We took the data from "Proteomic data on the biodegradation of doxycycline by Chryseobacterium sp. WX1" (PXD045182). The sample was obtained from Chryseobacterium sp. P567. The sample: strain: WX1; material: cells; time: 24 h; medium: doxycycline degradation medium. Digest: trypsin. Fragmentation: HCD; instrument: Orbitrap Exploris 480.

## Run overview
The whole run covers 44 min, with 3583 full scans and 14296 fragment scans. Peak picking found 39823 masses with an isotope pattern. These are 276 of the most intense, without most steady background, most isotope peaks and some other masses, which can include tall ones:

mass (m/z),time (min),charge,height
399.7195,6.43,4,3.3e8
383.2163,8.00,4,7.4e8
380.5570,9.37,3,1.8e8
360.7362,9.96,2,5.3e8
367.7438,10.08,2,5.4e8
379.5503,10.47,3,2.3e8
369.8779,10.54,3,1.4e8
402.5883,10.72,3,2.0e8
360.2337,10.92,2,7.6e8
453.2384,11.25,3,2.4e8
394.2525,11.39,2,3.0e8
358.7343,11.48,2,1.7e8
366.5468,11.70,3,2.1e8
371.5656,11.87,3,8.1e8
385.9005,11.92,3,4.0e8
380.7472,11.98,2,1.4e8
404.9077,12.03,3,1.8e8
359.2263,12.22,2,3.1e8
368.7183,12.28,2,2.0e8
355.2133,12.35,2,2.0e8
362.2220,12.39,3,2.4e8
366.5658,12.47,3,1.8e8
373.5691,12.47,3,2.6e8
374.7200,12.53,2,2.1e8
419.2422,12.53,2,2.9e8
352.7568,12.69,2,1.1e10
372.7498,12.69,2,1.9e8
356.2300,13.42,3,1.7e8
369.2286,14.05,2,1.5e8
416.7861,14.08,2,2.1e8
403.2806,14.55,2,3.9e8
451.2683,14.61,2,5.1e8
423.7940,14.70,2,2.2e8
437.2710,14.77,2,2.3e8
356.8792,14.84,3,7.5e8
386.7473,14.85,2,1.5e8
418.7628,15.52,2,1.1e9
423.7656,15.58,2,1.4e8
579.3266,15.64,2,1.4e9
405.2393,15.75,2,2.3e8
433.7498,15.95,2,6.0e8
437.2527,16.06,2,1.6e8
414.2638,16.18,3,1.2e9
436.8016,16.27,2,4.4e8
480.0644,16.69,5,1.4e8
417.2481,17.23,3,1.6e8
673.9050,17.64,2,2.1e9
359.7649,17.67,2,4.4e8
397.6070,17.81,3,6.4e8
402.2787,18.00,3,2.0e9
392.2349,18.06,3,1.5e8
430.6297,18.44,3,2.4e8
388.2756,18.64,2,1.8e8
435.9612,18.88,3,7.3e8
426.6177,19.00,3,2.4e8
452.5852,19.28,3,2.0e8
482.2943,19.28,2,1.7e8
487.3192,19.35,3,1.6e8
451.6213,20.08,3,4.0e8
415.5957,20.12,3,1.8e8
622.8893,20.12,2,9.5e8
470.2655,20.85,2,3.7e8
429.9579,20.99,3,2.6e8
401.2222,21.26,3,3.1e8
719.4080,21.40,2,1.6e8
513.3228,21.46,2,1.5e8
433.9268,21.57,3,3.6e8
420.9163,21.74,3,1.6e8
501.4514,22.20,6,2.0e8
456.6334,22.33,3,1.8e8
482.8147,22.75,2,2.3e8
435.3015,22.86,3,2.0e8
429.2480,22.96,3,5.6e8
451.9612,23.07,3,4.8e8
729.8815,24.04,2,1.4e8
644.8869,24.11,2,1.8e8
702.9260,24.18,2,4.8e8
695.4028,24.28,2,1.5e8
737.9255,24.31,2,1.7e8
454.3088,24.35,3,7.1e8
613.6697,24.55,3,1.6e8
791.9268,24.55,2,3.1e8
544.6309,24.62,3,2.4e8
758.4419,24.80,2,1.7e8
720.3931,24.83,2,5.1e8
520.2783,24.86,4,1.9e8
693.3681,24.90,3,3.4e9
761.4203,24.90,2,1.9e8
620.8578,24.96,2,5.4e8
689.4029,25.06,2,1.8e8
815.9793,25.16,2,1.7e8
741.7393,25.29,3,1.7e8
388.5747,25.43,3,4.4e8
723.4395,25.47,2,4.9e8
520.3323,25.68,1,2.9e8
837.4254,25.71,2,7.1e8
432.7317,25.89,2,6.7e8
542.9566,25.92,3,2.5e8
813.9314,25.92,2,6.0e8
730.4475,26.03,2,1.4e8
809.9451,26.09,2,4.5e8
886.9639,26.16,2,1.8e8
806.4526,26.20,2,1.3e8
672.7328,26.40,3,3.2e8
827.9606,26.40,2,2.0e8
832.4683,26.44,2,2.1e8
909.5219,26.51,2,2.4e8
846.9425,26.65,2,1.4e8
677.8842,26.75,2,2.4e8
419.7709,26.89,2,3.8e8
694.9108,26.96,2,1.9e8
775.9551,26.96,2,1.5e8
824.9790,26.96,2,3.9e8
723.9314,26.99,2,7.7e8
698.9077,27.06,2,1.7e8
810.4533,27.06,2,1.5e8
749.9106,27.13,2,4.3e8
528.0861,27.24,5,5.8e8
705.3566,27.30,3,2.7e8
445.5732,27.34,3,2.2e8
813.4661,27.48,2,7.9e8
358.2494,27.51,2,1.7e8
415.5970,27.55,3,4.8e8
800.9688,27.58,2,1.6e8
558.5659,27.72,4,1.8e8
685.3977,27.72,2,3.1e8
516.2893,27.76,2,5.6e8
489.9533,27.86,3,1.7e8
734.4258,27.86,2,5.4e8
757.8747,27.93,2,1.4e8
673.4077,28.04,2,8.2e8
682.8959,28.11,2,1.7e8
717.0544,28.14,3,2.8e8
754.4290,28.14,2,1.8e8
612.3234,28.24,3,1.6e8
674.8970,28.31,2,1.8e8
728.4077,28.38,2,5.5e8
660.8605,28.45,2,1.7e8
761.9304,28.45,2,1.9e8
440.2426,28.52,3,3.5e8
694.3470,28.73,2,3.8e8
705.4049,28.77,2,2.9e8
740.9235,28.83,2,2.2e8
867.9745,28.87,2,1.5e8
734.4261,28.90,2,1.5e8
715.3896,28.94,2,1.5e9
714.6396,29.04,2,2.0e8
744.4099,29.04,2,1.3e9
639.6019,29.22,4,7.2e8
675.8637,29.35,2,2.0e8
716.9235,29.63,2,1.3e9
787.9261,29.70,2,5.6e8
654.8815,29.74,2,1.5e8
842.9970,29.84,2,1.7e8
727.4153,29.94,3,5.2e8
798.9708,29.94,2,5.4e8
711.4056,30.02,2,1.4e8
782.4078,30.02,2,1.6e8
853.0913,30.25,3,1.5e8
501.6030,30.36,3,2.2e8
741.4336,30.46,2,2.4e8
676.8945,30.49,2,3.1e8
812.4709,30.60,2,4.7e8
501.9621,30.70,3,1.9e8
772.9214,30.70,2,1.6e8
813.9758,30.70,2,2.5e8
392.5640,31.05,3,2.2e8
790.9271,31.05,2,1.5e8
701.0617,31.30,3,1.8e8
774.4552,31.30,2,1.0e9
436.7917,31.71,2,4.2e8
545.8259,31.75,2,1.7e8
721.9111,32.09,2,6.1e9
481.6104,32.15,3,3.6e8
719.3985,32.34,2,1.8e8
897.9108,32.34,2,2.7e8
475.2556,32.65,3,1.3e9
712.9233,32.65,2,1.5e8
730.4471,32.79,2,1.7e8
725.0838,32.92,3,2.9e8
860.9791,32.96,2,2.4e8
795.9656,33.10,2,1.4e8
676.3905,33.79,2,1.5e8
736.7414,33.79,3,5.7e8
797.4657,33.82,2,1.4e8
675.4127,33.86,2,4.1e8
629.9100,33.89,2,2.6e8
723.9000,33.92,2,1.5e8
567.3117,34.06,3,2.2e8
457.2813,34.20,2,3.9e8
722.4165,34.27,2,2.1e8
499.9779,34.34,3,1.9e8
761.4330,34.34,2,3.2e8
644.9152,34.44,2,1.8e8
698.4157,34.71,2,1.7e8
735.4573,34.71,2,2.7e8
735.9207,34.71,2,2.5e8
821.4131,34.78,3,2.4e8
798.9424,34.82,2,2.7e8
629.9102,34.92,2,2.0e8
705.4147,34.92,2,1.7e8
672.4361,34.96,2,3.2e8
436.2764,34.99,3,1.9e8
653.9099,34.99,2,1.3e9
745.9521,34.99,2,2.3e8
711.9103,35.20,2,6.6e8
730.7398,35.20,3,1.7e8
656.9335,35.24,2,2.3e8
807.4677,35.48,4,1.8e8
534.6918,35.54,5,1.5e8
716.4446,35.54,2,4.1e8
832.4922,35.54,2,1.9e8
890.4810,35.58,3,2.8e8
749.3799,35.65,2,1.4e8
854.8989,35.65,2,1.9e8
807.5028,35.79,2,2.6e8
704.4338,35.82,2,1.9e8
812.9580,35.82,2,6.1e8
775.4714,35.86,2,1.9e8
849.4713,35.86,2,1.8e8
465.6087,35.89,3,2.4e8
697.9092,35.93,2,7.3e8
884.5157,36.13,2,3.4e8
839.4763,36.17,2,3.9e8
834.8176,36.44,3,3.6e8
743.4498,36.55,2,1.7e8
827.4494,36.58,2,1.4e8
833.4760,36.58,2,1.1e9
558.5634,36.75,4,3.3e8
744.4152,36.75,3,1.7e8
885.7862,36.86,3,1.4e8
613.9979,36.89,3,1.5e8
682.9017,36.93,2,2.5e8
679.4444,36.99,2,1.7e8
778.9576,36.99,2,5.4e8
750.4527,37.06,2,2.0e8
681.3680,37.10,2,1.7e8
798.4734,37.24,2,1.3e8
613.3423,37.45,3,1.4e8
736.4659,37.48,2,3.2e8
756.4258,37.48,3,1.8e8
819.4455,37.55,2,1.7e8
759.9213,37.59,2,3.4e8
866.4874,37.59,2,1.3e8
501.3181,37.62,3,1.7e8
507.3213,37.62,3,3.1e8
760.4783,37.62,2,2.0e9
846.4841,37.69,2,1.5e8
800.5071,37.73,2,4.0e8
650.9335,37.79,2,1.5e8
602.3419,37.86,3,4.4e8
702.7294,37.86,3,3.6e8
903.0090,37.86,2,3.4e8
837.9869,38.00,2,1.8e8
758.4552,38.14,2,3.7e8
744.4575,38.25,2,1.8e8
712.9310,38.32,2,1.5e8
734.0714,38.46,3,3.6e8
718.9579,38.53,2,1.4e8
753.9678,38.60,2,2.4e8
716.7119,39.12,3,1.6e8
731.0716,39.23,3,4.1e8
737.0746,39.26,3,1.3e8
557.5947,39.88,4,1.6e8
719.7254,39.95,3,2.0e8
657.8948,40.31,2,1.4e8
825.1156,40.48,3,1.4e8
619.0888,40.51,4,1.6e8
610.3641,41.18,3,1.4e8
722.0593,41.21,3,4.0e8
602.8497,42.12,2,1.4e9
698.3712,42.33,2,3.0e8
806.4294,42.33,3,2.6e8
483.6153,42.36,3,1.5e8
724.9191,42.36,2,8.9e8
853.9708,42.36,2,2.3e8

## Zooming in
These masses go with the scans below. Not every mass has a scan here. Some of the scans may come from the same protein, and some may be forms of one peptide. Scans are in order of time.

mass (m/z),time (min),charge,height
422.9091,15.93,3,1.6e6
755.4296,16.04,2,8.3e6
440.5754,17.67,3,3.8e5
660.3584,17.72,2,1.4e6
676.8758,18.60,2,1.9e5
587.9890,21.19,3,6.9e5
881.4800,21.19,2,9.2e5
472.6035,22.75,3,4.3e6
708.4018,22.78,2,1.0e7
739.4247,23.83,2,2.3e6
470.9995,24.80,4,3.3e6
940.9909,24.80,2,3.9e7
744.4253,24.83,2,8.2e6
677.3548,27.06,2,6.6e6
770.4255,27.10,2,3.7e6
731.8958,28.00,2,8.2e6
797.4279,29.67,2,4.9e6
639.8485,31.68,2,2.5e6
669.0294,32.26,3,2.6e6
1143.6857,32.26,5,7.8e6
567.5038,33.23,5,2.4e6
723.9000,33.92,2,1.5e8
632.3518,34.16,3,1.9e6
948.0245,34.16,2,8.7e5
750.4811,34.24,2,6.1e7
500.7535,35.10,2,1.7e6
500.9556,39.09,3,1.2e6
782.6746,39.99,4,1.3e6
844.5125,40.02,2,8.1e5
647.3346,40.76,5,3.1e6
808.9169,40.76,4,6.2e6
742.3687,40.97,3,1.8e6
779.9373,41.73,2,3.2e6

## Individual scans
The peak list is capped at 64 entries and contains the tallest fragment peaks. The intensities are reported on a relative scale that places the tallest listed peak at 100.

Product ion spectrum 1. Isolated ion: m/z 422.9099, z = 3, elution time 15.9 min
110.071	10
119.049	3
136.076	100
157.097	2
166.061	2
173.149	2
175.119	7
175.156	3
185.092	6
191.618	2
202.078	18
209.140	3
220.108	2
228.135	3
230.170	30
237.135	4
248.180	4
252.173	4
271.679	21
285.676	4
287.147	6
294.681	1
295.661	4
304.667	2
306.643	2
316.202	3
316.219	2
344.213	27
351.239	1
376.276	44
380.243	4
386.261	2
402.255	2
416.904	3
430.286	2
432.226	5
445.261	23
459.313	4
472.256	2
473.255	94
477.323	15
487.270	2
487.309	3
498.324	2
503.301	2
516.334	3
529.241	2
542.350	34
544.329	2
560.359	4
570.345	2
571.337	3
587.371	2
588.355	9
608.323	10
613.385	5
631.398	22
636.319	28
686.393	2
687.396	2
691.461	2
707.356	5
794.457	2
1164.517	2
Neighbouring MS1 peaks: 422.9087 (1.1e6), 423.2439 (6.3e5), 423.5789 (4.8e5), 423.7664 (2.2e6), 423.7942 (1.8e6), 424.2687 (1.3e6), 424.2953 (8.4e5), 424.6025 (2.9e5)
Suggested sequence: (tmt)-NEYAT(-h2o)TK(tmt) 0.85
Source protein: Uracil-DNA glycosylase (ung, A0AAD0YVL8, Chryseobacterium indologenes)
Assigned peaks: y1 (376.276), y2 (477.323), y3 (560.359), y4 (631.398), y4^2 (316.202), y5 (794.457), b1 (344.213), b2 (473.255), b3 (636.319), b4 (707.356), y2-H2O (459.313), y3-H2O (542.350), y3-H2O^2 (271.679), y4-H2O (613.385), a1 (316.219), a2 (445.261), a3 (608.323), prec-H2O^3 (416.904), internal T(-h2o)T-CO (157.097), internal T(-h2o)T (185.092), Y immonium (136.076), intact tag (230.170)

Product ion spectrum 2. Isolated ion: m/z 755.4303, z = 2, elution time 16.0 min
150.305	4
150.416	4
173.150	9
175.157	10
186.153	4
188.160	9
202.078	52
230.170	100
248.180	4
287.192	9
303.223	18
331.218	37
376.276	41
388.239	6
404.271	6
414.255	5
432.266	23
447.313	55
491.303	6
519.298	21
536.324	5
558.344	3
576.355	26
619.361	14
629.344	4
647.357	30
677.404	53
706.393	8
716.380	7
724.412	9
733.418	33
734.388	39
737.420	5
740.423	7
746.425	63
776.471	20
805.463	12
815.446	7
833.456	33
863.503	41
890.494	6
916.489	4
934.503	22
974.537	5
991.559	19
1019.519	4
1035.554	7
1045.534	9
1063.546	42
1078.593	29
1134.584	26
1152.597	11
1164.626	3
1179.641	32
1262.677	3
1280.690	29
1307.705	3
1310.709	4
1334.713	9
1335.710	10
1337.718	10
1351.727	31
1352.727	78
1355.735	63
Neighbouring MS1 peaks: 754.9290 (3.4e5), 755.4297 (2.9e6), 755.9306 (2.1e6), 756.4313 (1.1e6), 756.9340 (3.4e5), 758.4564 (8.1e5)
Suggested sequence: (tmt)-TTSQSVTEAK(tmt) 0.99
Source protein: VWA domain-containing protein (EG352_10725, A0AAD0YVI9, Chryseobacterium indologenes)
Assigned peaks: y1 (376.276), y2 (447.313), y3 (576.355), y4 (677.404), y5 (776.471), y6 (863.503), y7 (991.559), y8 (1078.593), y9 (1179.641), b1 (331.218), b2 (432.266), b3 (519.298), b4 (647.357), b5 (734.388), b6 (833.456), b7 (934.503), b8 (1063.546), b9 (1134.584), y3-H2O (558.344), y7-NH3 (974.537), b2-H2O (414.255), b4-H2O (629.344), b5-H2O (716.380), b6-H2O (815.446), b7-H2O (916.489), b8-H2O (1045.534), a1 (303.223), a2 (404.271), a3 (491.303), a4 (619.361), a5 (706.393), a6 (805.463), a8 (1035.554), prec-H2O^2 (746.425), intact tag (230.170)

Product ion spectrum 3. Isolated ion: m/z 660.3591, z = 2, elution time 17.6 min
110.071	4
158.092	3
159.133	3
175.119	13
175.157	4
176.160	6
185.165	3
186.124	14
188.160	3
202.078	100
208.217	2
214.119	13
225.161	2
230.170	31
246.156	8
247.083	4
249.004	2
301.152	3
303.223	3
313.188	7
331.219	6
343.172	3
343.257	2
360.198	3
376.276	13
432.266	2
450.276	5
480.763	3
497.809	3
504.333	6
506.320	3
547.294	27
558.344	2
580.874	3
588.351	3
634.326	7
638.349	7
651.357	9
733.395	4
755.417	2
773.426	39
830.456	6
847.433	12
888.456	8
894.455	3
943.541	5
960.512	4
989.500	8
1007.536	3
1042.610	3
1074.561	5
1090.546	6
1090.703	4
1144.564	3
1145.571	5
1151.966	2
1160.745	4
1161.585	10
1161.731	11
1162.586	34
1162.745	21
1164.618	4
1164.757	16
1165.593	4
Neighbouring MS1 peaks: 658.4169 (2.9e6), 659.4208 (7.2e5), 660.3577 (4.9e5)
Suggested sequence: (tmt)-TTN(deam)SVNLNAR 0.99
Source protein: TonB-dependent receptor (EU348_13165, A0A411DP26, Chryseobacterium indologenes)
Assigned peaks: y1 (175.119), y2 (246.156), y3 (360.198), y7 (773.426), y8 (888.456), y9 (989.500), b1 (331.219), b2 (432.266), b3 (547.294), b4 (634.326), b5 (733.395), b6 (847.433), b7 (960.512), b8 (1074.561), y1-NH3 (158.092), y3-NH3 (343.172), y7-H2O (755.417), a1 (303.223), prec-H2O^2 (651.357), internal SVN (301.152), intact tag (230.170)

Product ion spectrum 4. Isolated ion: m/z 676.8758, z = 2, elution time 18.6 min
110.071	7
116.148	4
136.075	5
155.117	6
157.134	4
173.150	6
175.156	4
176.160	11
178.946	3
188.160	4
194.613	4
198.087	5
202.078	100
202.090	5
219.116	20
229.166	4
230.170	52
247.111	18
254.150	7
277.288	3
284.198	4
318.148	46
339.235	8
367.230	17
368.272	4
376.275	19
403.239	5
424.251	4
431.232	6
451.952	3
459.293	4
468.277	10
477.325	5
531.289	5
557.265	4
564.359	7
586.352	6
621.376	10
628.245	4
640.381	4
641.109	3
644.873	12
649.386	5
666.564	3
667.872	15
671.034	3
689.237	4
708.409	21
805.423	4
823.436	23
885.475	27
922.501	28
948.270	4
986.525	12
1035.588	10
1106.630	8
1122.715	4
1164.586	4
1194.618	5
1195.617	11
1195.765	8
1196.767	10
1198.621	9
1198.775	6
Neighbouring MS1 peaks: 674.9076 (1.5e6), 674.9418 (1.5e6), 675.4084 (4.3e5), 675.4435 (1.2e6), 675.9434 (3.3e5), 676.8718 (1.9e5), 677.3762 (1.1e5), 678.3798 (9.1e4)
Suggested sequence: M(ox)VAIVDSGSTK(tmt) 0.90
Source protein: ATPase (EU348_20270, A0A411DST1, Chryseobacterium indologenes)
Assigned peaks: y1 (376.275), y2 (477.325), y3 (564.359), y4 (621.376), y5 (708.409), y6 (823.436), y7 (922.501), y8 (1035.588), y9 (1106.630), b2 (247.111), b3 (318.148), b4 (431.232), y6-H2O (805.423), b3-CH4SO (254.150), a2 (219.116), a4 (403.239), prec-CH4SO^2 (644.873), internal VAI (284.198), intact tag (230.170)

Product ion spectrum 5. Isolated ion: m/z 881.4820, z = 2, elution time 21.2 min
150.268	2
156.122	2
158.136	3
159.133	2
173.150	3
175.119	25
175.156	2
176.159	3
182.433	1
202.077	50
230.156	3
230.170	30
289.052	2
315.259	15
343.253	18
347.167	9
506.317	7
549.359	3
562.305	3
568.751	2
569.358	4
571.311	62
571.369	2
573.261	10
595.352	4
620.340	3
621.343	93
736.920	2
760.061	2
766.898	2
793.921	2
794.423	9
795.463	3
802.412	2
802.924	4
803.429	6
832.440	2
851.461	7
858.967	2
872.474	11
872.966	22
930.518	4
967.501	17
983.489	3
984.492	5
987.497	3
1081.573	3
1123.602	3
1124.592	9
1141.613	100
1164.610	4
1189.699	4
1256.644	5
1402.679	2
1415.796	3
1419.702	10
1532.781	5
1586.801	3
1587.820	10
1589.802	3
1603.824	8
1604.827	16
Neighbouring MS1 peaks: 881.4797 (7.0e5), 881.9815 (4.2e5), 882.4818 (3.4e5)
Suggested sequence: (tmt)-IYDPNK(tmt)PEGDR 0.95
Source protein: Outer membrane protein assembly factor (EU348_22005, A0A411DTM6, Chryseobacterium indologenes)
Assigned peaks: y1 (175.119), y3 (347.167), y5 (573.261), y6 (930.518), y8 (1141.613), y8^2 (571.311), y9 (1256.644), y10 (1419.702), b1 (343.253), b2 (506.317), b3 (621.343), b5 (832.440), b6 (1189.699), b6^2 (595.352), b8 (1415.796), b10^2 (794.423), y8-H2O (1123.602), y8-NH3 (1124.592), y8-H2O^2 (562.305), y10-NH3 (1402.679), a1 (315.259), prec-H2O^2 (872.474), prec-NH3^2 (872.966), internal PNK(tmt) (569.358), intact tag (230.170)

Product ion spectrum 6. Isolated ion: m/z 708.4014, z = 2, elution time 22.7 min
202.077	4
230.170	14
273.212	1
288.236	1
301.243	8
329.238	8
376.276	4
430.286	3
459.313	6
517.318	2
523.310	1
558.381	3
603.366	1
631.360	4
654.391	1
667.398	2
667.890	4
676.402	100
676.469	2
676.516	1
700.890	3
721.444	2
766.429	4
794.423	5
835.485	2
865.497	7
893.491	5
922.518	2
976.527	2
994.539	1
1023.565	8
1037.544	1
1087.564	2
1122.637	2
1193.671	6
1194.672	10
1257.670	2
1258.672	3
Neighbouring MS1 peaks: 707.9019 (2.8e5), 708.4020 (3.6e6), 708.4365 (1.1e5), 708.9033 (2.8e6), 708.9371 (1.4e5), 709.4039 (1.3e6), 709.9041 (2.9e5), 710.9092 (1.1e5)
Suggested sequence: (tmt)-VTSNYVM(ox)K(tmt) 0.99
Source protein: Uncharacterized protein (EU348_03895, A0A411DJ26, Chryseobacterium indologenes)
Assigned peaks: y1 (376.276), y2 (523.310), y7 (1087.564), b1 (329.238), b2 (430.286), b3 (517.318), b4 (631.360), b5 (794.423), b6 (893.491), y2-CH4SO (459.313), y3-CH4SO (558.381), y4-CH4SO (721.444), y5-CH4SO (835.485), y6-CH4SO (922.518), y7-CH4SO (1023.565), b7-CH4SO (976.527), a1 (301.243), a4 (603.366), a5 (766.429), a6 (865.497), prec-CH4SO^2 (676.402), intact tag (230.170)

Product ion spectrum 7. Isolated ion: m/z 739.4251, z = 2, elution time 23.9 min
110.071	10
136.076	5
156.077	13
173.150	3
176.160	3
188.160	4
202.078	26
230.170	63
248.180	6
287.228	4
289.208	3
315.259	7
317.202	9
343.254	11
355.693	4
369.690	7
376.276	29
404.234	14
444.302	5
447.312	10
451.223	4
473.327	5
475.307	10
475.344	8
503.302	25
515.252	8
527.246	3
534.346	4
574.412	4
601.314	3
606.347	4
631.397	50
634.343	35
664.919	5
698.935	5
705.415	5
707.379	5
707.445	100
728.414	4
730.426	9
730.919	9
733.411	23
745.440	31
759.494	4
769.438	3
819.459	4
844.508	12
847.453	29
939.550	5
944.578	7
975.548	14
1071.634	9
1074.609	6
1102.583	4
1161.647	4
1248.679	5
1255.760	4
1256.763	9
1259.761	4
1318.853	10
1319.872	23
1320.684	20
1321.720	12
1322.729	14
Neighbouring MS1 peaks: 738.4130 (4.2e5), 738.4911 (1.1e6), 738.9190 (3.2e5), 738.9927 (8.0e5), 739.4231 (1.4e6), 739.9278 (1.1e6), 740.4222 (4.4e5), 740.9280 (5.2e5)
Suggested sequence: (tmt)-SSVMVNPSAK(tmt) 0.99
Source protein: Uncharacterized protein (EU348_03895, A0A411DJ26, Chryseobacterium indologenes)
Assigned peaks: y1 (376.276), y2 (447.312), y3 (534.346), y4 (631.397), y5 (745.440), y6 (844.508), y7 (975.548), y8 (1074.609), y9 (1161.647), b1 (317.202), b2 (404.234), b3 (503.302), b4 (634.343), b5 (733.411), b6 (847.453), b9 (1102.583), y5-NH3 (728.414), a1 (289.208), a3 (475.307), a4 (606.347), a5 (705.415), a6 (819.459), prec-H2O^2 (730.426), prec-NH3^2 (730.919), intact tag (230.170)

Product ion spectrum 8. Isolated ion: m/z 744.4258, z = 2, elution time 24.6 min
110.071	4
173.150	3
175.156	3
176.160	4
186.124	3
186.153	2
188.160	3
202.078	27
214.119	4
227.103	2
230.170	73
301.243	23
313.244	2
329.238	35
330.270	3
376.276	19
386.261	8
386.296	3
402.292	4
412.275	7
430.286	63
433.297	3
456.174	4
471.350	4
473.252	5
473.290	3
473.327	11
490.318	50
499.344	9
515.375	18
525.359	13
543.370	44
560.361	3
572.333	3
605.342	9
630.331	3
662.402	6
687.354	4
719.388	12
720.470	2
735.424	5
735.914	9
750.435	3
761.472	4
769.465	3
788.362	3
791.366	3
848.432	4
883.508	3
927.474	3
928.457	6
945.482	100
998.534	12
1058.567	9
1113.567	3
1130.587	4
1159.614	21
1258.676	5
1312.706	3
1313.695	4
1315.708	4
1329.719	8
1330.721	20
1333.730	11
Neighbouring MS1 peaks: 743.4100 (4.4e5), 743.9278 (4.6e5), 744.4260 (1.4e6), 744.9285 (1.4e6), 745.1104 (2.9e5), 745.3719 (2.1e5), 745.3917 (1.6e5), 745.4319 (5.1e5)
Suggested sequence: (tmt)-VTIPENN(deam)NK(tmt) 0.99
Source protein: M1 family peptidase (EU348_06215, A0A411DKA6, Chryseobacterium indologenes)
Assigned peaks: y1 (376.276), y2 (490.318), y3 (605.342), y4 (719.388), y5 (848.432), y6 (945.482), y7 (1058.567), y8 (1159.614), b1 (329.238), b2 (430.286), b3 (543.370), b5 (769.465), b6 (883.508), b7 (998.534), y2-NH3 (473.290), y6-H2O (927.474), y6-NH3 (928.457), b2-H2O (412.275), b3-H2O (525.359), a1 (301.243), a2 (402.292), a3 (515.375), prec-H2O^2 (735.424), prec-NH3^2 (735.914), internal PE (227.103), internal PENN(deam) (456.174), intact tag (230.170)

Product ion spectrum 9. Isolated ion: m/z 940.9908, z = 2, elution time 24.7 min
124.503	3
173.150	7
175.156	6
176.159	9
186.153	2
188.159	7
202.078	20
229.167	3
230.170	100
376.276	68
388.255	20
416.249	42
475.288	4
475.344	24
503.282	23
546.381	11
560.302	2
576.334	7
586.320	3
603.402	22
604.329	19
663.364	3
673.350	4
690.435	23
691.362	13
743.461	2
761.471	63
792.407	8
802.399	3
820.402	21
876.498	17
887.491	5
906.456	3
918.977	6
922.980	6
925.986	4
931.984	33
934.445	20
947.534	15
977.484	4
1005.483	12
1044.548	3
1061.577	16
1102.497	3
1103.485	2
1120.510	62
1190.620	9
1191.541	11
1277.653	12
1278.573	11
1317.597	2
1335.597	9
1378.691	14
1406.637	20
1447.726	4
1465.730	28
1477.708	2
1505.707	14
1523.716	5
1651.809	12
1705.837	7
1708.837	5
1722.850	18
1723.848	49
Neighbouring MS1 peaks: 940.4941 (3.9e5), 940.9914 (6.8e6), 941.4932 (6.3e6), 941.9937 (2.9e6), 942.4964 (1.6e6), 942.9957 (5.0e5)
Suggested sequence: (tmt)-WSTSENADASGAVK(tmt) 0.99
Source protein: Uncharacterized protein (EU348_03895, A0A411DJ26, Chryseobacterium indologenes)
Assigned peaks: y1 (376.276), y2 (475.344), y3 (546.381), y4 (603.402), y5 (690.435), y6 (761.471), y7 (876.498), y8 (947.534), y9 (1061.577), y10 (1190.620), y11 (1277.653), y12 (1378.691), y13 (1465.730), b1 (416.249), b2 (503.282), b3 (604.329), b4 (691.362), b5 (820.402), b6 (934.445), b7 (1005.483), b8 (1120.510), b9 (1191.541), b10 (1278.573), b11 (1335.597), b12 (1406.637), b13 (1505.707), y6-H2O (743.461), y9-NH3 (1044.548), y13-H2O (1447.726), b3-H2O (586.320), b4-H2O (673.350), b5-H2O (802.399), b8-H2O (1102.497), b8-NH3 (1103.485), b11-H2O (1317.597), a1 (388.255), a2 (475.288), a3 (576.334), a4 (663.364), a5 (792.407), a6 (906.456), a7 (977.484), a13 (1477.708), prec-H2O^2 (931.984), intact tag (230.170)

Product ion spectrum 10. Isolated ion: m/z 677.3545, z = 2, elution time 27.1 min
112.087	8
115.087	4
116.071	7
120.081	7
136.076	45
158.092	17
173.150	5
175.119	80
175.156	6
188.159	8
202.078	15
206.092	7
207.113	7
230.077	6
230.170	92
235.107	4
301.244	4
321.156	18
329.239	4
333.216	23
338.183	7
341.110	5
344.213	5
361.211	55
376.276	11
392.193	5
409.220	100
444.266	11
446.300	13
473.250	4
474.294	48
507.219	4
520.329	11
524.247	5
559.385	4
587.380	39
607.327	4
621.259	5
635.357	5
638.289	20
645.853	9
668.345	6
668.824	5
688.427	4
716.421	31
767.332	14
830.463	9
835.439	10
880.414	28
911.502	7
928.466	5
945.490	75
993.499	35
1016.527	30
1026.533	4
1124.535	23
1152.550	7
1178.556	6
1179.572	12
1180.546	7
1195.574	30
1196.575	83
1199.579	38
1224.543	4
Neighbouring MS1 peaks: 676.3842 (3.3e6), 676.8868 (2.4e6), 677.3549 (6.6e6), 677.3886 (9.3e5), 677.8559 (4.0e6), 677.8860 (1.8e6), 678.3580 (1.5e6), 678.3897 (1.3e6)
Suggested sequence: (tmt)-MIIENDAYR 0.99
Source protein: Outer membrane protein assembly factor (EU348_22005, A0A411DTM6, Chryseobacterium indologenes)
Assigned peaks: y1 (175.119), y2 (338.183), y3 (409.220), y4 (524.247), y5 (638.289), y6 (767.332), y7 (880.414), y8 (993.499), b1 (361.211), b2 (474.294), b3 (587.380), b4 (716.421), b5 (830.463), b6 (945.490), b7 (1016.527), y1-NH3 (158.092), y2-NH3 (321.156), y3-NH3 (392.193), y4-NH3 (507.219), y5-NH3 (621.259), b6-NH3 (928.466), a1 (333.216), a2 (446.300), a3 (559.385), a4 (688.427), prec-H2O^2 (668.345), internal AY-CO (207.113), internal ND (230.077), internal AY (235.107), R-NH3 immonium (112.087), Y immonium (136.076), intact tag (230.170)

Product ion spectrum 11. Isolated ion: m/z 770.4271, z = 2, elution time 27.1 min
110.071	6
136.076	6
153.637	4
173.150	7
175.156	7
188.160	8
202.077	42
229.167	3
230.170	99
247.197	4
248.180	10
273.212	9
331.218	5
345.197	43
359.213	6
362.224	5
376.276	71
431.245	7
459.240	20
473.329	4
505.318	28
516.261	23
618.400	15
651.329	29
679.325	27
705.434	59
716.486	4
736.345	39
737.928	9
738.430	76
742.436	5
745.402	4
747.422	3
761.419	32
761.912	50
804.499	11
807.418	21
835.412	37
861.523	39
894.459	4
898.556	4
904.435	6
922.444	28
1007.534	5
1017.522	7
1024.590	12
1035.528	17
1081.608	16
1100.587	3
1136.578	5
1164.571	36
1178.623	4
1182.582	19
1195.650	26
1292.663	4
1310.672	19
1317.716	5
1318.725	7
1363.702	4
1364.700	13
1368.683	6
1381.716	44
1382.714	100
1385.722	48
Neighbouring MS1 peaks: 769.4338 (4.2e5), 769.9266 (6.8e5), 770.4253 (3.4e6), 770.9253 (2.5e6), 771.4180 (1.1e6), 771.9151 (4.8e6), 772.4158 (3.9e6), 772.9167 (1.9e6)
Suggested sequence: (tmt)-DNGYGVSLEK(tmt) 0.99
Source protein: M1 family peptidase (EU348_06215, A0A411DKA6, Chryseobacterium indologenes)
Assigned peaks: y1 (376.276), y2 (505.318), y3 (618.400), y4 (705.434), y5 (804.499), y6 (861.523), y7 (1024.590), y8 (1081.608), y9 (1195.650), b1 (345.197), b2 (459.240), b3 (516.261), b4 (679.325), b5 (736.345), b6 (835.412), b7 (922.444), b8 (1035.528), b9 (1164.571), y9-NH3 (1178.623), b7-H2O (904.435), b8-H2O (1017.522), a2 (431.245), a4 (651.329), a6 (807.418), a8 (1007.534), a9 (1136.578), prec-H2O^2 (761.419), prec-NH3^2 (761.912), Y immonium (136.076), intact tag (230.170)

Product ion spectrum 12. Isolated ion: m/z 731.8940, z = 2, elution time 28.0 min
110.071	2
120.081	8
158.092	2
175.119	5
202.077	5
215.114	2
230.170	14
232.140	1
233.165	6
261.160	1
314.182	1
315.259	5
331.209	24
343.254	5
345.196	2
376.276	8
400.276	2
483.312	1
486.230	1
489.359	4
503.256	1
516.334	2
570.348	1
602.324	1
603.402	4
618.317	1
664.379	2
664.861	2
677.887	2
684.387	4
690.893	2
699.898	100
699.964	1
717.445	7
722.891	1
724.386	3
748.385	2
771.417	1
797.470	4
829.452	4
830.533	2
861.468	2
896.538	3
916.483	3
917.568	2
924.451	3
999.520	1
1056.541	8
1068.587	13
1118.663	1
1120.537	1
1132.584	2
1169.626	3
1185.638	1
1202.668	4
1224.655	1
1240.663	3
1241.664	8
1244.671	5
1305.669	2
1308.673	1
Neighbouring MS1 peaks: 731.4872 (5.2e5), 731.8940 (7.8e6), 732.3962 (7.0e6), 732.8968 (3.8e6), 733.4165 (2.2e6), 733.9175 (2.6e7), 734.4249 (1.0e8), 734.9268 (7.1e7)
Suggested sequence: (tmt)-LGM(ox)SNLVGDVGR 0.99
Source protein: DUF6089 domain-containing protein (EU348_12750, A0A411DNQ2, Chryseobacterium indologenes)
Assigned peaks: y1 (175.119), y2 (232.140), y3 (331.209), y5 (503.256), y6 (602.324), y8 (829.452), y9 (916.483), y11 (1120.537), b1 (343.254), b2 (400.276), b5 (748.385), b6 (861.468), b9 (1132.584), y1-NH3 (158.092), y2-NH3 (215.114), y3-NH3 (314.182), y5-NH3 (486.230), y10-CH4SO (999.520), y11-CH4SO (1056.541), b3-CH4SO (483.312), b4-CH4SO (570.348), b5-CH4SO (684.387), b6-CH4SO (797.470), b7-CH4SO (896.538), b9-CH4SO (1068.587), a1 (315.259), prec-CH4SO^2 (699.898), prec-H2O^2 (722.891), intact tag (230.170)

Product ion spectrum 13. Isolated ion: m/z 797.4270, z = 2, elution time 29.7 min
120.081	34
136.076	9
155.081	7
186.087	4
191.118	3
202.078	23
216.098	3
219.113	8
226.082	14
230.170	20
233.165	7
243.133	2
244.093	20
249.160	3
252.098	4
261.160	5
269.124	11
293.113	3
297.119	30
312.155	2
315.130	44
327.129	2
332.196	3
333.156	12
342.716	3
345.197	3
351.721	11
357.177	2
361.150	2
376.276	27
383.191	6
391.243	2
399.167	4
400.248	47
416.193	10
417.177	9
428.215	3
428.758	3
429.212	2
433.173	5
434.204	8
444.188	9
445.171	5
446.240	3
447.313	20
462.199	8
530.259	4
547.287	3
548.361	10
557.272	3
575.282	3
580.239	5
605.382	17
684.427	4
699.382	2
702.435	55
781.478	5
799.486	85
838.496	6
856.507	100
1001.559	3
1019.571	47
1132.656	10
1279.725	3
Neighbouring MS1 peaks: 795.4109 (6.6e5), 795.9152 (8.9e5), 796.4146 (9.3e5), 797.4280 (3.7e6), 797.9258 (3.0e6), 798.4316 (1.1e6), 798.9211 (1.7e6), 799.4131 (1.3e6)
Suggested sequence: ENAFLYGPPGTAK(tmt) 0.99
Source protein: AAA family ATPase (EU348_14475, A0A411DPN1, Chryseobacterium indologenes)
Assigned peaks: y1 (376.276), y2 (447.313), y3 (548.361), y4 (605.382), y5 (702.435), y6 (799.486), y6^2 (400.248), y7 (856.507), y7^2 (428.758), y8 (1019.571), y9 (1132.656), y10 (1279.725), b2 (244.093), b3 (315.130), b4 (462.199), b5 (575.282), y5-H2O (684.427), y6-H2O (781.478), y6-H2O^2 (391.243), y7-H2O (838.496), y8-H2O (1001.559), b2-H2O (226.082), b3-H2O (297.119), b4-H2O (444.188), b4-NH3 (445.171), b5-H2O (557.272), a2 (216.098), a4 (434.204), a5 (547.287), internal GP (155.081), internal NA (186.087), internal AF-CO (191.118), internal AF (219.113), internal FL-CO (233.165), internal FL (261.160), internal AFL (332.196), internal NAF (333.156), internal NAFL (446.240), F immonium (120.081), Y immonium (136.076), intact tag (230.170)

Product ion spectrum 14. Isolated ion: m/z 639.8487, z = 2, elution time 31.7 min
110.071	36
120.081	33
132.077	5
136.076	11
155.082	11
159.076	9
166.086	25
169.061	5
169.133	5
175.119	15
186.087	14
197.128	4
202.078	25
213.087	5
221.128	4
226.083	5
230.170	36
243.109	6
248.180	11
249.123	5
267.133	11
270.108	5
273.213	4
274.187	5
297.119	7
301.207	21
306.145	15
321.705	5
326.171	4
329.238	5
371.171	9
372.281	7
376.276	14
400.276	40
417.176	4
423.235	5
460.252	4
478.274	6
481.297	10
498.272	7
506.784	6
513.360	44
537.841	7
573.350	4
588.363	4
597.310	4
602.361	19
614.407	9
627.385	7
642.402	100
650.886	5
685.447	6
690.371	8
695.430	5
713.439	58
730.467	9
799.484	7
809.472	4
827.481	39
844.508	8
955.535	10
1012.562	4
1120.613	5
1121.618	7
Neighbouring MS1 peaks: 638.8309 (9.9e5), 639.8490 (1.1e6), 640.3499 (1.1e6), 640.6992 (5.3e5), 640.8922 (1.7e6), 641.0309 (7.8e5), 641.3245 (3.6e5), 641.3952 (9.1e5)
Suggested sequence: (tmt)-AVLEANQGTF 0.99
Source protein: Rhodanese-like domain-containing protein (EU348_16500, A0A411DQU1, Chryseobacterium indologenes)
Assigned peaks: y1 (166.086), y2 (267.133), b1 (301.207), b2 (400.276), b3 (513.360), b4 (642.402), b5 (713.439), b6 (827.481), b7 (955.535), b8 (1012.562), y2-H2O (249.123), y3-H2O (306.145), b5-H2O (695.430), b6-H2O (809.472), a1 (273.213), a2 (372.281), a4 (614.407), a5 (685.447), a6 (799.484), internal GT (159.076), internal AN (186.087), internal NQ (243.109), F immonium (120.081), intact tag (230.170)

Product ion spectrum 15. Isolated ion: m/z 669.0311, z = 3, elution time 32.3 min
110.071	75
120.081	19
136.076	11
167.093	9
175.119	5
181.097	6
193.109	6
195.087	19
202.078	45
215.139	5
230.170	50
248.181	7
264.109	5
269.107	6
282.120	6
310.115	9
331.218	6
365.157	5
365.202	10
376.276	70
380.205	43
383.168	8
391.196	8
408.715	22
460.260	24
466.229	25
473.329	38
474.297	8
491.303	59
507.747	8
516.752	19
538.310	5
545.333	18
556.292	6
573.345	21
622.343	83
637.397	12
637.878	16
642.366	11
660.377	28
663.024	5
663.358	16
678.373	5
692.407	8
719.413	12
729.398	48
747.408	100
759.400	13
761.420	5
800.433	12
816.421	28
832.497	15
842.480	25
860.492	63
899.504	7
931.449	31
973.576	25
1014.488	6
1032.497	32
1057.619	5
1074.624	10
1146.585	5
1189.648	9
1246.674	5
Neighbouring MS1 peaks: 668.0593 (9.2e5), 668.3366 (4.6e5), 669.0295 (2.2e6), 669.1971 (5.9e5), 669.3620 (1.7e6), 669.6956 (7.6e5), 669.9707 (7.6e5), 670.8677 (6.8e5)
Suggested sequence: (tmt)-GDEEALSTLIHR(me)HQR 0.35
Source protein: Sigma-70 family RNA polymerase sigma factor (EG352_13520, A0AAD1DXY6, Chryseobacterium indologenes), if the peptide is right
Assigned peaks: y1 (175.119), y5 (747.408), y6 (860.492), y7 (973.576), y8 (1074.624), y10^2 (637.878), b7 (931.449), b8 (1032.497), y12-NH3^2 (729.398), b8-H2O (1014.488), prec-H2O^3 (663.024), prec-NH3^3 (663.358), H immonium (110.071), intact tag (230.170)

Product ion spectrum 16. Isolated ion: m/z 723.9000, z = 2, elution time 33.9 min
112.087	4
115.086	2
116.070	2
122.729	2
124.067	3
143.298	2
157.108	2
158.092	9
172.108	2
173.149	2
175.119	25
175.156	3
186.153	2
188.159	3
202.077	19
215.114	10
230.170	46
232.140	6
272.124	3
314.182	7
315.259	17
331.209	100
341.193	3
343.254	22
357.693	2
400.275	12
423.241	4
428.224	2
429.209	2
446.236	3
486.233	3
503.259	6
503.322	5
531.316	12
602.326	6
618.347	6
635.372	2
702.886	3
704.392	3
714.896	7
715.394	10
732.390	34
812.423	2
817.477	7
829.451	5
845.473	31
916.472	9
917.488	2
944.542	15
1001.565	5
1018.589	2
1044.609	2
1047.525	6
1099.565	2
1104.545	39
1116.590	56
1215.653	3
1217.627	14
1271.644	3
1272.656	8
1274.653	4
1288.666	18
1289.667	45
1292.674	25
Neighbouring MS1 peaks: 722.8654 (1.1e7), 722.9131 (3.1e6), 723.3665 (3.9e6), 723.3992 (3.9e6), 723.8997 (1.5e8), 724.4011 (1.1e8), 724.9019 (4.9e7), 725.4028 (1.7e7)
Compared with scan 12, this peptide measures about 15.99 Da lighter. Shared peaks include that scan's b1, b2, y1, y2, y3, y5, y6 and y8. Moved by the same mass: that scan's b5 to 732.390, b6 to 845.473, b9 to 1116.590, y11 to 1104.545.
Suggested sequence: (tmt)-LGMSNLVGDVGR 0.99
Source protein: DUF6089 domain-containing protein (EU348_12750, A0A411DNQ2, Chryseobacterium indologenes)
Assigned peaks: y1 (175.119), y2 (232.140), y3 (331.209), y4 (446.236), y5 (503.259), y6 (602.326), y8 (829.451), y10 (1047.525), y11 (1104.545), b1 (343.254), b2 (400.275), b3 (531.316), b4 (618.347), b5 (732.390), b6 (845.473), b7 (944.542), b8 (1001.565), b9 (1116.590), b10 (1215.653), y1-H2O (157.108), y1-NH3 (158.092), y2-NH3 (215.114), y3-NH3 (314.182), y4-H2O (428.224), y4-NH3 (429.209), y5-NH3 (486.233), y8-NH3 (812.423), b9-NH3 (1099.565), a1 (315.259), a3 (503.322), a5 (704.392), a6 (817.477), prec-H2O^2 (714.896), internal VGD (272.124), R-NH3 immonium (112.087), intact tag (230.170), prec-H2O^2 isotope (715.394)

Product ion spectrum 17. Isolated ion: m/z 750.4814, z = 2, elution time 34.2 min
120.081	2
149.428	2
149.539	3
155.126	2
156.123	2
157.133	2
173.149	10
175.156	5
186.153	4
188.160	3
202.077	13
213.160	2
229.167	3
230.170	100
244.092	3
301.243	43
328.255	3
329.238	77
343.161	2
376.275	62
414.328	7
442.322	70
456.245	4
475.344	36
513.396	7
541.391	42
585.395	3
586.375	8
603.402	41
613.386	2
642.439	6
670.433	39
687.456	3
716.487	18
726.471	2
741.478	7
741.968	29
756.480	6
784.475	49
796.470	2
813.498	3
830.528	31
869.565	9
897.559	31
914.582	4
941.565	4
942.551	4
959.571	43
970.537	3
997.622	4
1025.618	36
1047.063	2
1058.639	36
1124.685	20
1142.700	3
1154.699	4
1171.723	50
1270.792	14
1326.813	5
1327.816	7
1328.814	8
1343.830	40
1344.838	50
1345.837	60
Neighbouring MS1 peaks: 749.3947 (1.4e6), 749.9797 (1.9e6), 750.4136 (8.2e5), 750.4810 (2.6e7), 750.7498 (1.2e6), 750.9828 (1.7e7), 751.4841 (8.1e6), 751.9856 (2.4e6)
Suggested sequence: (tmt)-VLVENIQVK(tmt) 0.99
Source protein: BON domain-containing protein (EU348_21830, A0A411DTI2, Chryseobacterium indologenes)
Assigned peaks: y1 (376.275), y2 (475.344), y3 (603.402), y4 (716.487), y5 (830.528), y6 (959.571), y7 (1058.639), y8 (1171.723), b1 (329.238), b2 (442.322), b3 (541.391), b4 (670.433), b5 (784.475), b6 (897.559), b7 (1025.618), b8 (1124.685), y3-H2O (585.395), y5-NH3 (813.498), y6-H2O (941.565), y6-NH3 (942.551), y8-NH3 (1154.699), a1 (301.243), a2 (414.328), a3 (513.396), a4 (642.439), a5 (756.480), a6 (869.565), a7 (997.622), prec-H2O^2 (741.478), prec-NH3^2 (741.968), internal LV (213.160), internal EN (244.092), internal VEN (343.161), internal LVEN (456.245), intact tag (230.170)

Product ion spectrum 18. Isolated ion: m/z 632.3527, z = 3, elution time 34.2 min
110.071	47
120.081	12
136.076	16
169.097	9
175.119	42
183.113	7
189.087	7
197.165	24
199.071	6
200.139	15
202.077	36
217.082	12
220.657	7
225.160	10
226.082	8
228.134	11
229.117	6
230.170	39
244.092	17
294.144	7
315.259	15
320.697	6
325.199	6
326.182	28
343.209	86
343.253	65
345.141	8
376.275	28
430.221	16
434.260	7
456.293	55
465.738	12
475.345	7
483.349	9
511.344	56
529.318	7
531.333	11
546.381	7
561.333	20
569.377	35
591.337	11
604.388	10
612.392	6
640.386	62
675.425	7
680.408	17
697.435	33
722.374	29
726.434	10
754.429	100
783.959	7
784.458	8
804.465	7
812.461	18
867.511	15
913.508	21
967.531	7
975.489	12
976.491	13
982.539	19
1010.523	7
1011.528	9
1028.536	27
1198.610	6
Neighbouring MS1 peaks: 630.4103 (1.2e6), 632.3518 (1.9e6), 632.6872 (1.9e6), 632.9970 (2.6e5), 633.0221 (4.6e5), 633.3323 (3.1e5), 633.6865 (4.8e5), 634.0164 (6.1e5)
Suggested sequence: (tmt)-LPAENIDTDQIIPAR 0.99
Source protein: 3-isopropylmalate dehydratase small subunit (leuD, A0A411DMS8, Chryseobacterium indologenes)
Assigned peaks: y1 (175.119), y3 (343.209), y4 (456.293), y5 (569.377), y6 (697.435), y7 (812.461), y8 (913.508), y9 (1028.536), b1 (343.253), b3 (511.344), b4 (640.386), b5 (754.429), b6 (867.511), b7 (982.539), b9 (1198.610), y3-H2O (325.199), y3-NH3 (326.182), y6-NH3 (680.408), y9-H2O (1010.523), a1 (315.259), a3 (483.349), a4 (612.392), a5 (726.434), internal PA (169.097), internal DT-CO (189.087), internal DT-H2O (199.071), internal NI-CO (200.139), internal DT (217.082), internal EN-H2O (226.082), internal NI (228.134), internal ID (229.117), internal EN (244.092), internal TDQ (345.141), intact tag (230.170)

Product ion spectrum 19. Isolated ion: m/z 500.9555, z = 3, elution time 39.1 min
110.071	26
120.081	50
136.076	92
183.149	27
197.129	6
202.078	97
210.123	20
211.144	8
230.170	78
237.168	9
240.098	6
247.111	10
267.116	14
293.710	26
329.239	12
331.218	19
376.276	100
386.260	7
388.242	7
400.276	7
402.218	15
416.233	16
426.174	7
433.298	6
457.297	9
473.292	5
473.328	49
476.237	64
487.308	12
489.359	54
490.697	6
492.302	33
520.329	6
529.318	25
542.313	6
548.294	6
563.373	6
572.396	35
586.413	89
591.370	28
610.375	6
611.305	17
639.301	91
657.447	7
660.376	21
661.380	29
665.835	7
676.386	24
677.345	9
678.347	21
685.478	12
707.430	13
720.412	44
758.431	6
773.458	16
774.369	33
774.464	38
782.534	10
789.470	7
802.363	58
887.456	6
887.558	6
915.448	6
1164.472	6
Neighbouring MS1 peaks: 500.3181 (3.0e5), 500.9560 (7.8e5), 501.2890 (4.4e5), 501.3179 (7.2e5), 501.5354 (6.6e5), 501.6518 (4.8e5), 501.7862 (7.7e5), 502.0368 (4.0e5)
Suggested sequence: (tmt)-MYDYILPK(tmt) 0.60
Source protein: GNAT family N-acetyltransferase (CRDW_06910, A0ABN7CAE1, Chryseobacterium gambrini), if the peptide is right
Assigned peaks: y1 (376.276), y2 (473.328), y2^2 (237.168), y3 (586.413), y3^2 (293.710), b3 (639.301), b4 (802.363), b5 (915.448), a3 (611.305), a4 (774.369), a5 (887.456), Y immonium (136.076), intact tag (230.170)

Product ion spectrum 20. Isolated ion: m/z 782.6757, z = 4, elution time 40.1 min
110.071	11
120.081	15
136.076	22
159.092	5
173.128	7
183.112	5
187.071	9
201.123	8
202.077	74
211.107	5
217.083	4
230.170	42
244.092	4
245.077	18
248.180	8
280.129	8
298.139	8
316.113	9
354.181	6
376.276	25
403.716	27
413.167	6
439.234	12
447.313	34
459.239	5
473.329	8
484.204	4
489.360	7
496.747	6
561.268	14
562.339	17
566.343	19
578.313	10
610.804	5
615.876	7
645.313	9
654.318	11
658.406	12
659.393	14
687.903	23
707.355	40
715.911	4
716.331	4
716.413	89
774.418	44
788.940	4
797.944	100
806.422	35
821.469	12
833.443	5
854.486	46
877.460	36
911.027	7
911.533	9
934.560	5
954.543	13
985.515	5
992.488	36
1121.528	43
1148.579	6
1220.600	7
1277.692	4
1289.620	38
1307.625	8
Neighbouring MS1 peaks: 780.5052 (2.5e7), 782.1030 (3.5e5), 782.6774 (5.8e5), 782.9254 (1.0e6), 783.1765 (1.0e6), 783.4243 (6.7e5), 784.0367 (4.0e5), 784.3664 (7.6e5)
Suggested sequence: (tmt)-YGQEVADEVSILYGGSVK(tmt)PDN(deam)AK(tmt) 0.99
Source protein: Triosephosphate isomerase (tpiA, A0A4U8VS84, Chryseobacterium indologenes)
Assigned peaks: y1 (376.276), y2 (447.313), y3 (562.339), y5 (774.418), y6^2 (566.343), y7^2 (615.876), y8^2 (659.393), y9^2 (687.903), y10^2 (716.413), y11^2 (797.944), y12^2 (854.486), y13^2 (911.027), y14^2 (954.543), b3 (578.313), b4 (707.355), b5 (806.422), b6 (877.460), b7 (992.488), b8 (1121.528), b9 (1220.600), b10 (1307.625), y11-H2O^2 (788.940), b10-H2O (1289.620), internal SI-CO (173.128), internal SI-H2O (183.112), internal AD (187.071), internal SI (201.123), internal DE-CO (217.083), internal DE (245.077), internal ADE (316.113), Y immonium (136.076), intact tag (230.170), y13^2 isotope (911.533)

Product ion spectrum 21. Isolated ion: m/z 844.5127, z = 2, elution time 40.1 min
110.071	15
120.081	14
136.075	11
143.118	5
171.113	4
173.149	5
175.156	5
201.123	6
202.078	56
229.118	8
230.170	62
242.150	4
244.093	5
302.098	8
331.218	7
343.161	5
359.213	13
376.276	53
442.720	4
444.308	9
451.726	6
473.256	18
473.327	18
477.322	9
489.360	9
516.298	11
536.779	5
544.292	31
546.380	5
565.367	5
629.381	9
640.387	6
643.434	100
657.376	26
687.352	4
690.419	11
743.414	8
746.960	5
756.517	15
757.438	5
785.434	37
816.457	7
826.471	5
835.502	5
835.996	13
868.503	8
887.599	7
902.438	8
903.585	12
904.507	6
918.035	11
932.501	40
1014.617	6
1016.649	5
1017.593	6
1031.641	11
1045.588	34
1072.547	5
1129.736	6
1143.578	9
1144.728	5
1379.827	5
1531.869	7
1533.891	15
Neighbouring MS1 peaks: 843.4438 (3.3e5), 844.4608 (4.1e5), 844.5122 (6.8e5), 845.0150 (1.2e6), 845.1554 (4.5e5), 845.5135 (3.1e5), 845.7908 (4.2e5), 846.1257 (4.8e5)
Suggested sequence: (tmt)-ENAIQFLPGIK(tmt) 0.99
Source protein: BON domain-containing protein (EU348_21830, A0A411DTI2, Chryseobacterium indologenes)
Assigned peaks: y1 (376.276), y2 (489.360), y3 (546.380), y4 (643.434), y5 (756.517), y6 (903.585), y7 (1031.641), y8 (1144.728), b1 (359.213), b2 (473.256), b3 (544.292), b4 (657.376), b5 (785.434), b6 (932.501), b7 (1045.588), y7-NH3 (1014.617), a1 (331.218), a3 (516.298), a4 (629.381), a5 (757.438), a6 (904.507), a7 (1017.593), prec-H2O^2 (835.502), prec-NH3^2 (835.996), internal GI-CO (143.118), internal GI (171.113), internal IQ (242.150), F immonium (120.081), intact tag (230.170)

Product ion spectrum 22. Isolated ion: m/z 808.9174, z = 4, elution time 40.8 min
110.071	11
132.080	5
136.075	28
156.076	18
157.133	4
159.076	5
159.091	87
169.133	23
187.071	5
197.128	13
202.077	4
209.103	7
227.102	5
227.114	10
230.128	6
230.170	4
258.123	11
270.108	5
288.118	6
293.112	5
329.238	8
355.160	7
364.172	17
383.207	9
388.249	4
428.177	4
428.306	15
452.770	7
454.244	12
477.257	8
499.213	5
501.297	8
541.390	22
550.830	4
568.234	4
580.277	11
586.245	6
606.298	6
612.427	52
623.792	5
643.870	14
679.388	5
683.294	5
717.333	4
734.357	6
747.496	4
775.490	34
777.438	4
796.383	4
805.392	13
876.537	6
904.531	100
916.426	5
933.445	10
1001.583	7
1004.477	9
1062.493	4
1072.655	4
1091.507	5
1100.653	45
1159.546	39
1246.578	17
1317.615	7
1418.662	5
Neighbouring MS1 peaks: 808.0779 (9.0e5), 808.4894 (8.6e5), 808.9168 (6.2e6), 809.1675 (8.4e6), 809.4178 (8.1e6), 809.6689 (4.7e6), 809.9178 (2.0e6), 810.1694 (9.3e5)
Suggested sequence: (tmt)-VVIAYEPVWAIGTGETASPEQAQEIHAH 0.99
Source protein: Triosephosphate isomerase (tpiA, A0A4U8VS84, Chryseobacterium indologenes)
Assigned peaks: y1 (156.076), y2 (227.114), y3 (364.172), y4 (477.257), y5 (606.298), y6 (734.357), y7 (805.392), y8 (933.445), y9 (1062.493), y10 (1159.546), y10^2 (580.277), y11 (1246.578), y11^2 (623.792), y12 (1317.615), y13 (1418.662), b1 (329.238), b2 (428.306), b3 (541.390), b4 (612.427), b5 (775.490), b6 (904.531), b7 (1001.583), b8 (1100.653), y2-H2O (209.103), y6-NH3 (717.333), y8-NH3 (916.426), a5 (747.496), a6 (876.537), a8 (1072.655), internal GT (159.076), internal PV-CO (169.133), internal GE (187.071), internal PV (197.128), internal EP (227.102), internal WA-CO (230.128), internal WA (258.123), internal TGE-H2O (270.108), internal TGE (288.118), internal YE (293.112), internal PEQ (355.160), internal PVW (383.207), internal PVWA (454.244), internal PEQAQE (683.294), H immonium (110.071), Y immonium (136.075), W immonium (159.091), intact tag (230.170)

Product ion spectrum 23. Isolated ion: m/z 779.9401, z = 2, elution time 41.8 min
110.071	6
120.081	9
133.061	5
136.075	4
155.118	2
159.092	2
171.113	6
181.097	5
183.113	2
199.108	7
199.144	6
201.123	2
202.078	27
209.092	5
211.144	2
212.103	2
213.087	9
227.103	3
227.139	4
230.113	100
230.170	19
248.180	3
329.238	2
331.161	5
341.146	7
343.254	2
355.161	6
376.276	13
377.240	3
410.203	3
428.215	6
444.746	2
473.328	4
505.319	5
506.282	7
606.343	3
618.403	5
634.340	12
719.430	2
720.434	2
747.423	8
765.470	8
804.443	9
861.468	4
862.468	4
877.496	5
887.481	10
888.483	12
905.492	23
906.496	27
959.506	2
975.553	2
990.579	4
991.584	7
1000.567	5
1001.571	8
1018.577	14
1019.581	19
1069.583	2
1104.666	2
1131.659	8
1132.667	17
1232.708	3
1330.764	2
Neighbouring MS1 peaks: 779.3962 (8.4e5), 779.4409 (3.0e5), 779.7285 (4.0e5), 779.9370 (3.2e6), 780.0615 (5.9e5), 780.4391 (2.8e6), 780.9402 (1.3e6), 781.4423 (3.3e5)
Suggested sequence: (tmt)-FEQLGTILPTPN 0.99
Source protein: M1 family peptidase (EU348_06215, A0A411DKA6, Chryseobacterium indologenes)
Assigned peaks: y1 (133.061), y2 (230.113), y3 (331.161), y4 (428.215), b1 (377.240), b2 (506.282), b3 (634.340), b4 (747.423), b5 (804.443), b6 (905.492), b7 (1018.577), b8 (1131.659), y2-H2O (212.103), y2-NH3 (213.087), y4-H2O (410.203), b6-H2O (887.481), b7-H2O (1000.567), a3 (606.343), a4 (719.430), a6 (877.496), a7 (990.579), internal LG (171.113), internal PT-H2O (181.097), internal PT (199.108), internal LP (211.144), F immonium (120.081), intact tag (230.170), b6 isotope (906.496)

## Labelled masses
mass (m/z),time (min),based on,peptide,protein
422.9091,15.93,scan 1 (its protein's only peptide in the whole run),(tmt)-NEYAT(-h2o)TK(tmt),ung (rests on one peptide)
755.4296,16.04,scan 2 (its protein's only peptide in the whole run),(tmt)-TTSQSVTEAK(tmt),VWA domain-containing protein (A0AAD0YVI9) (rests on one peptide)
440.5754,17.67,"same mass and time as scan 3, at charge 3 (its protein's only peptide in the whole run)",(tmt)-TTN(deam)SVNLNAR,TonB-dependent receptor (A0A411DP26) (rests on one peptide)
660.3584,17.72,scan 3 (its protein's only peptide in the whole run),(tmt)-TTN(deam)SVNLNAR,TonB-dependent receptor (A0A411DP26) (rests on one peptide)
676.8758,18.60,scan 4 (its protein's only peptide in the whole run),M(ox)VAIVDSGSTK(tmt),ATPase (A0A411DST1) (rests on one peptide)
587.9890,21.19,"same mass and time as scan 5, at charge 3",(tmt)-IYDPNK(tmt)PEGDR,Outer membrane protein assembly factor (A0A411DTM6)
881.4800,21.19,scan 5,(tmt)-IYDPNK(tmt)PEGDR,Outer membrane protein assembly factor (A0A411DTM6)
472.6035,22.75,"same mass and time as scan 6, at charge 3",(tmt)-VTSNYVM(ox)K(tmt),Uncharacterized protein (A0A411DJ26)
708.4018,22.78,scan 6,(tmt)-VTSNYVM(ox)K(tmt),Uncharacterized protein (A0A411DJ26)
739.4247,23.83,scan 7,(tmt)-SSVMVNPSAK(tmt),Uncharacterized protein (A0A411DJ26)
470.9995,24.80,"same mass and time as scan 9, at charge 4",(tmt)-WSTSENADASGAVK(tmt),Uncharacterized protein (A0A411DJ26)
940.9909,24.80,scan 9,(tmt)-WSTSENADASGAVK(tmt),Uncharacterized protein (A0A411DJ26)
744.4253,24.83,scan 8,(tmt)-VTIPENN(deam)NK(tmt),M1 family peptidase (A0A411DKA6)
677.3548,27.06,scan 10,(tmt)-MIIENDAYR,Outer membrane protein assembly factor (A0A411DTM6)
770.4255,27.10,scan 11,(tmt)-DNGYGVSLEK(tmt),M1 family peptidase (A0A411DKA6)
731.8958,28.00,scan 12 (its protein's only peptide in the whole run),(tmt)-LGM(ox)SNLVGDVGR,DUF6089 domain-containing protein (A0A411DNQ2) (rests on one peptide)
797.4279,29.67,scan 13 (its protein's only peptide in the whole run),ENAFLYGPPGTAK(tmt),AAA family ATPase (A0A411DPN1) (rests on one peptide)
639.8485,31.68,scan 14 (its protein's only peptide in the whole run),(tmt)-AVLEANQGTF,Rhodanese-like domain-containing protein (A0A411DQU1) (rests on one peptide)
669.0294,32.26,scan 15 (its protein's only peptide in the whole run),(tmt)-GDEEALSTLIHR(me)HQR (only a guess),"Sigma-70 family RNA polymerase sigma factor (A0AAD1DXY6), if the peptide is right (rests on one peptide)"
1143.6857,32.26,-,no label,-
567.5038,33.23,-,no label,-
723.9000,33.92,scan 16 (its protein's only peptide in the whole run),(tmt)-LGMSNLVGDVGR,DUF6089 domain-containing protein (A0A411DNQ2) (rests on one peptide)
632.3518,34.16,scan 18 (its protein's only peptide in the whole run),(tmt)-LPAENIDTDQIIPAR,leuD (rests on one peptide)
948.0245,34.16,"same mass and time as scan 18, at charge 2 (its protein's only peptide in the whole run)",(tmt)-LPAENIDTDQIIPAR,leuD (rests on one peptide)
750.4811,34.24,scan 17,(tmt)-VLVENIQVK(tmt),BON domain-containing protein (A0A411DTI2)
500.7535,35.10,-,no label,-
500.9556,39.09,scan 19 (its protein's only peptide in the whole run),(tmt)-MYDYILPK(tmt) (uncertain),"GNAT family N-acetyltransferase (A0ABN7CAE1), if the peptide is right (rests on one peptide)"
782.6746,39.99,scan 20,(tmt)-YGQEVADEVSILYGGSVK(tmt)PDN(deam)AK(tmt),tpiA
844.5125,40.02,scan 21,(tmt)-ENAIQFLPGIK(tmt),BON domain-containing protein (A0A411DTI2)
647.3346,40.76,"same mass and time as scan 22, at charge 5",(tmt)-VVIAYEPVWAIGTGETASPEQAQEIHAH,tpiA
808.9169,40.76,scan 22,(tmt)-VVIAYEPVWAIGTGETASPEQAQEIHAH,tpiA
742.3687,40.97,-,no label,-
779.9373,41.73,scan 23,(tmt)-FEQLGTILPTPN,M1 family peptidase (A0A411DKA6)

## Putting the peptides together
- Scans 5 and 10: 2 peptides of Outer membrane protein assembly factor (EU348_22005, A0A411DTM6, Chryseobacterium indologenes). These scans cover residues 584-592 and 838-848 of its 869 residues.
- Scans 6, 7 and 9: 3 peptides of Uncharacterized protein (EU348_03895, A0A411DJ26, Chryseobacterium indologenes). These scans cover residues 239-260 and 340-349 of its 349 residues.
- Scans 8, 11 and 23: 3 peptides of M1 family peptidase (EU348_06215, A0A411DKA6, Chryseobacterium indologenes). These scans cover residues 35-46, 139-148 and 339-347 of its 795 residues.
- Scans 17 and 21: 2 peptides of BON domain-containing protein (EU348_21830, A0A411DTI2, Chryseobacterium indologenes). These scans cover residues 62-70 and 126-136 of its 220 residues.
- Scans 20 and 22: 2 peptides of Triosephosphate isomerase (tpiA, A0A4U8VS84, Chryseobacterium indologenes). These scans cover residues 163-190 and 199-221 of its 252 residues.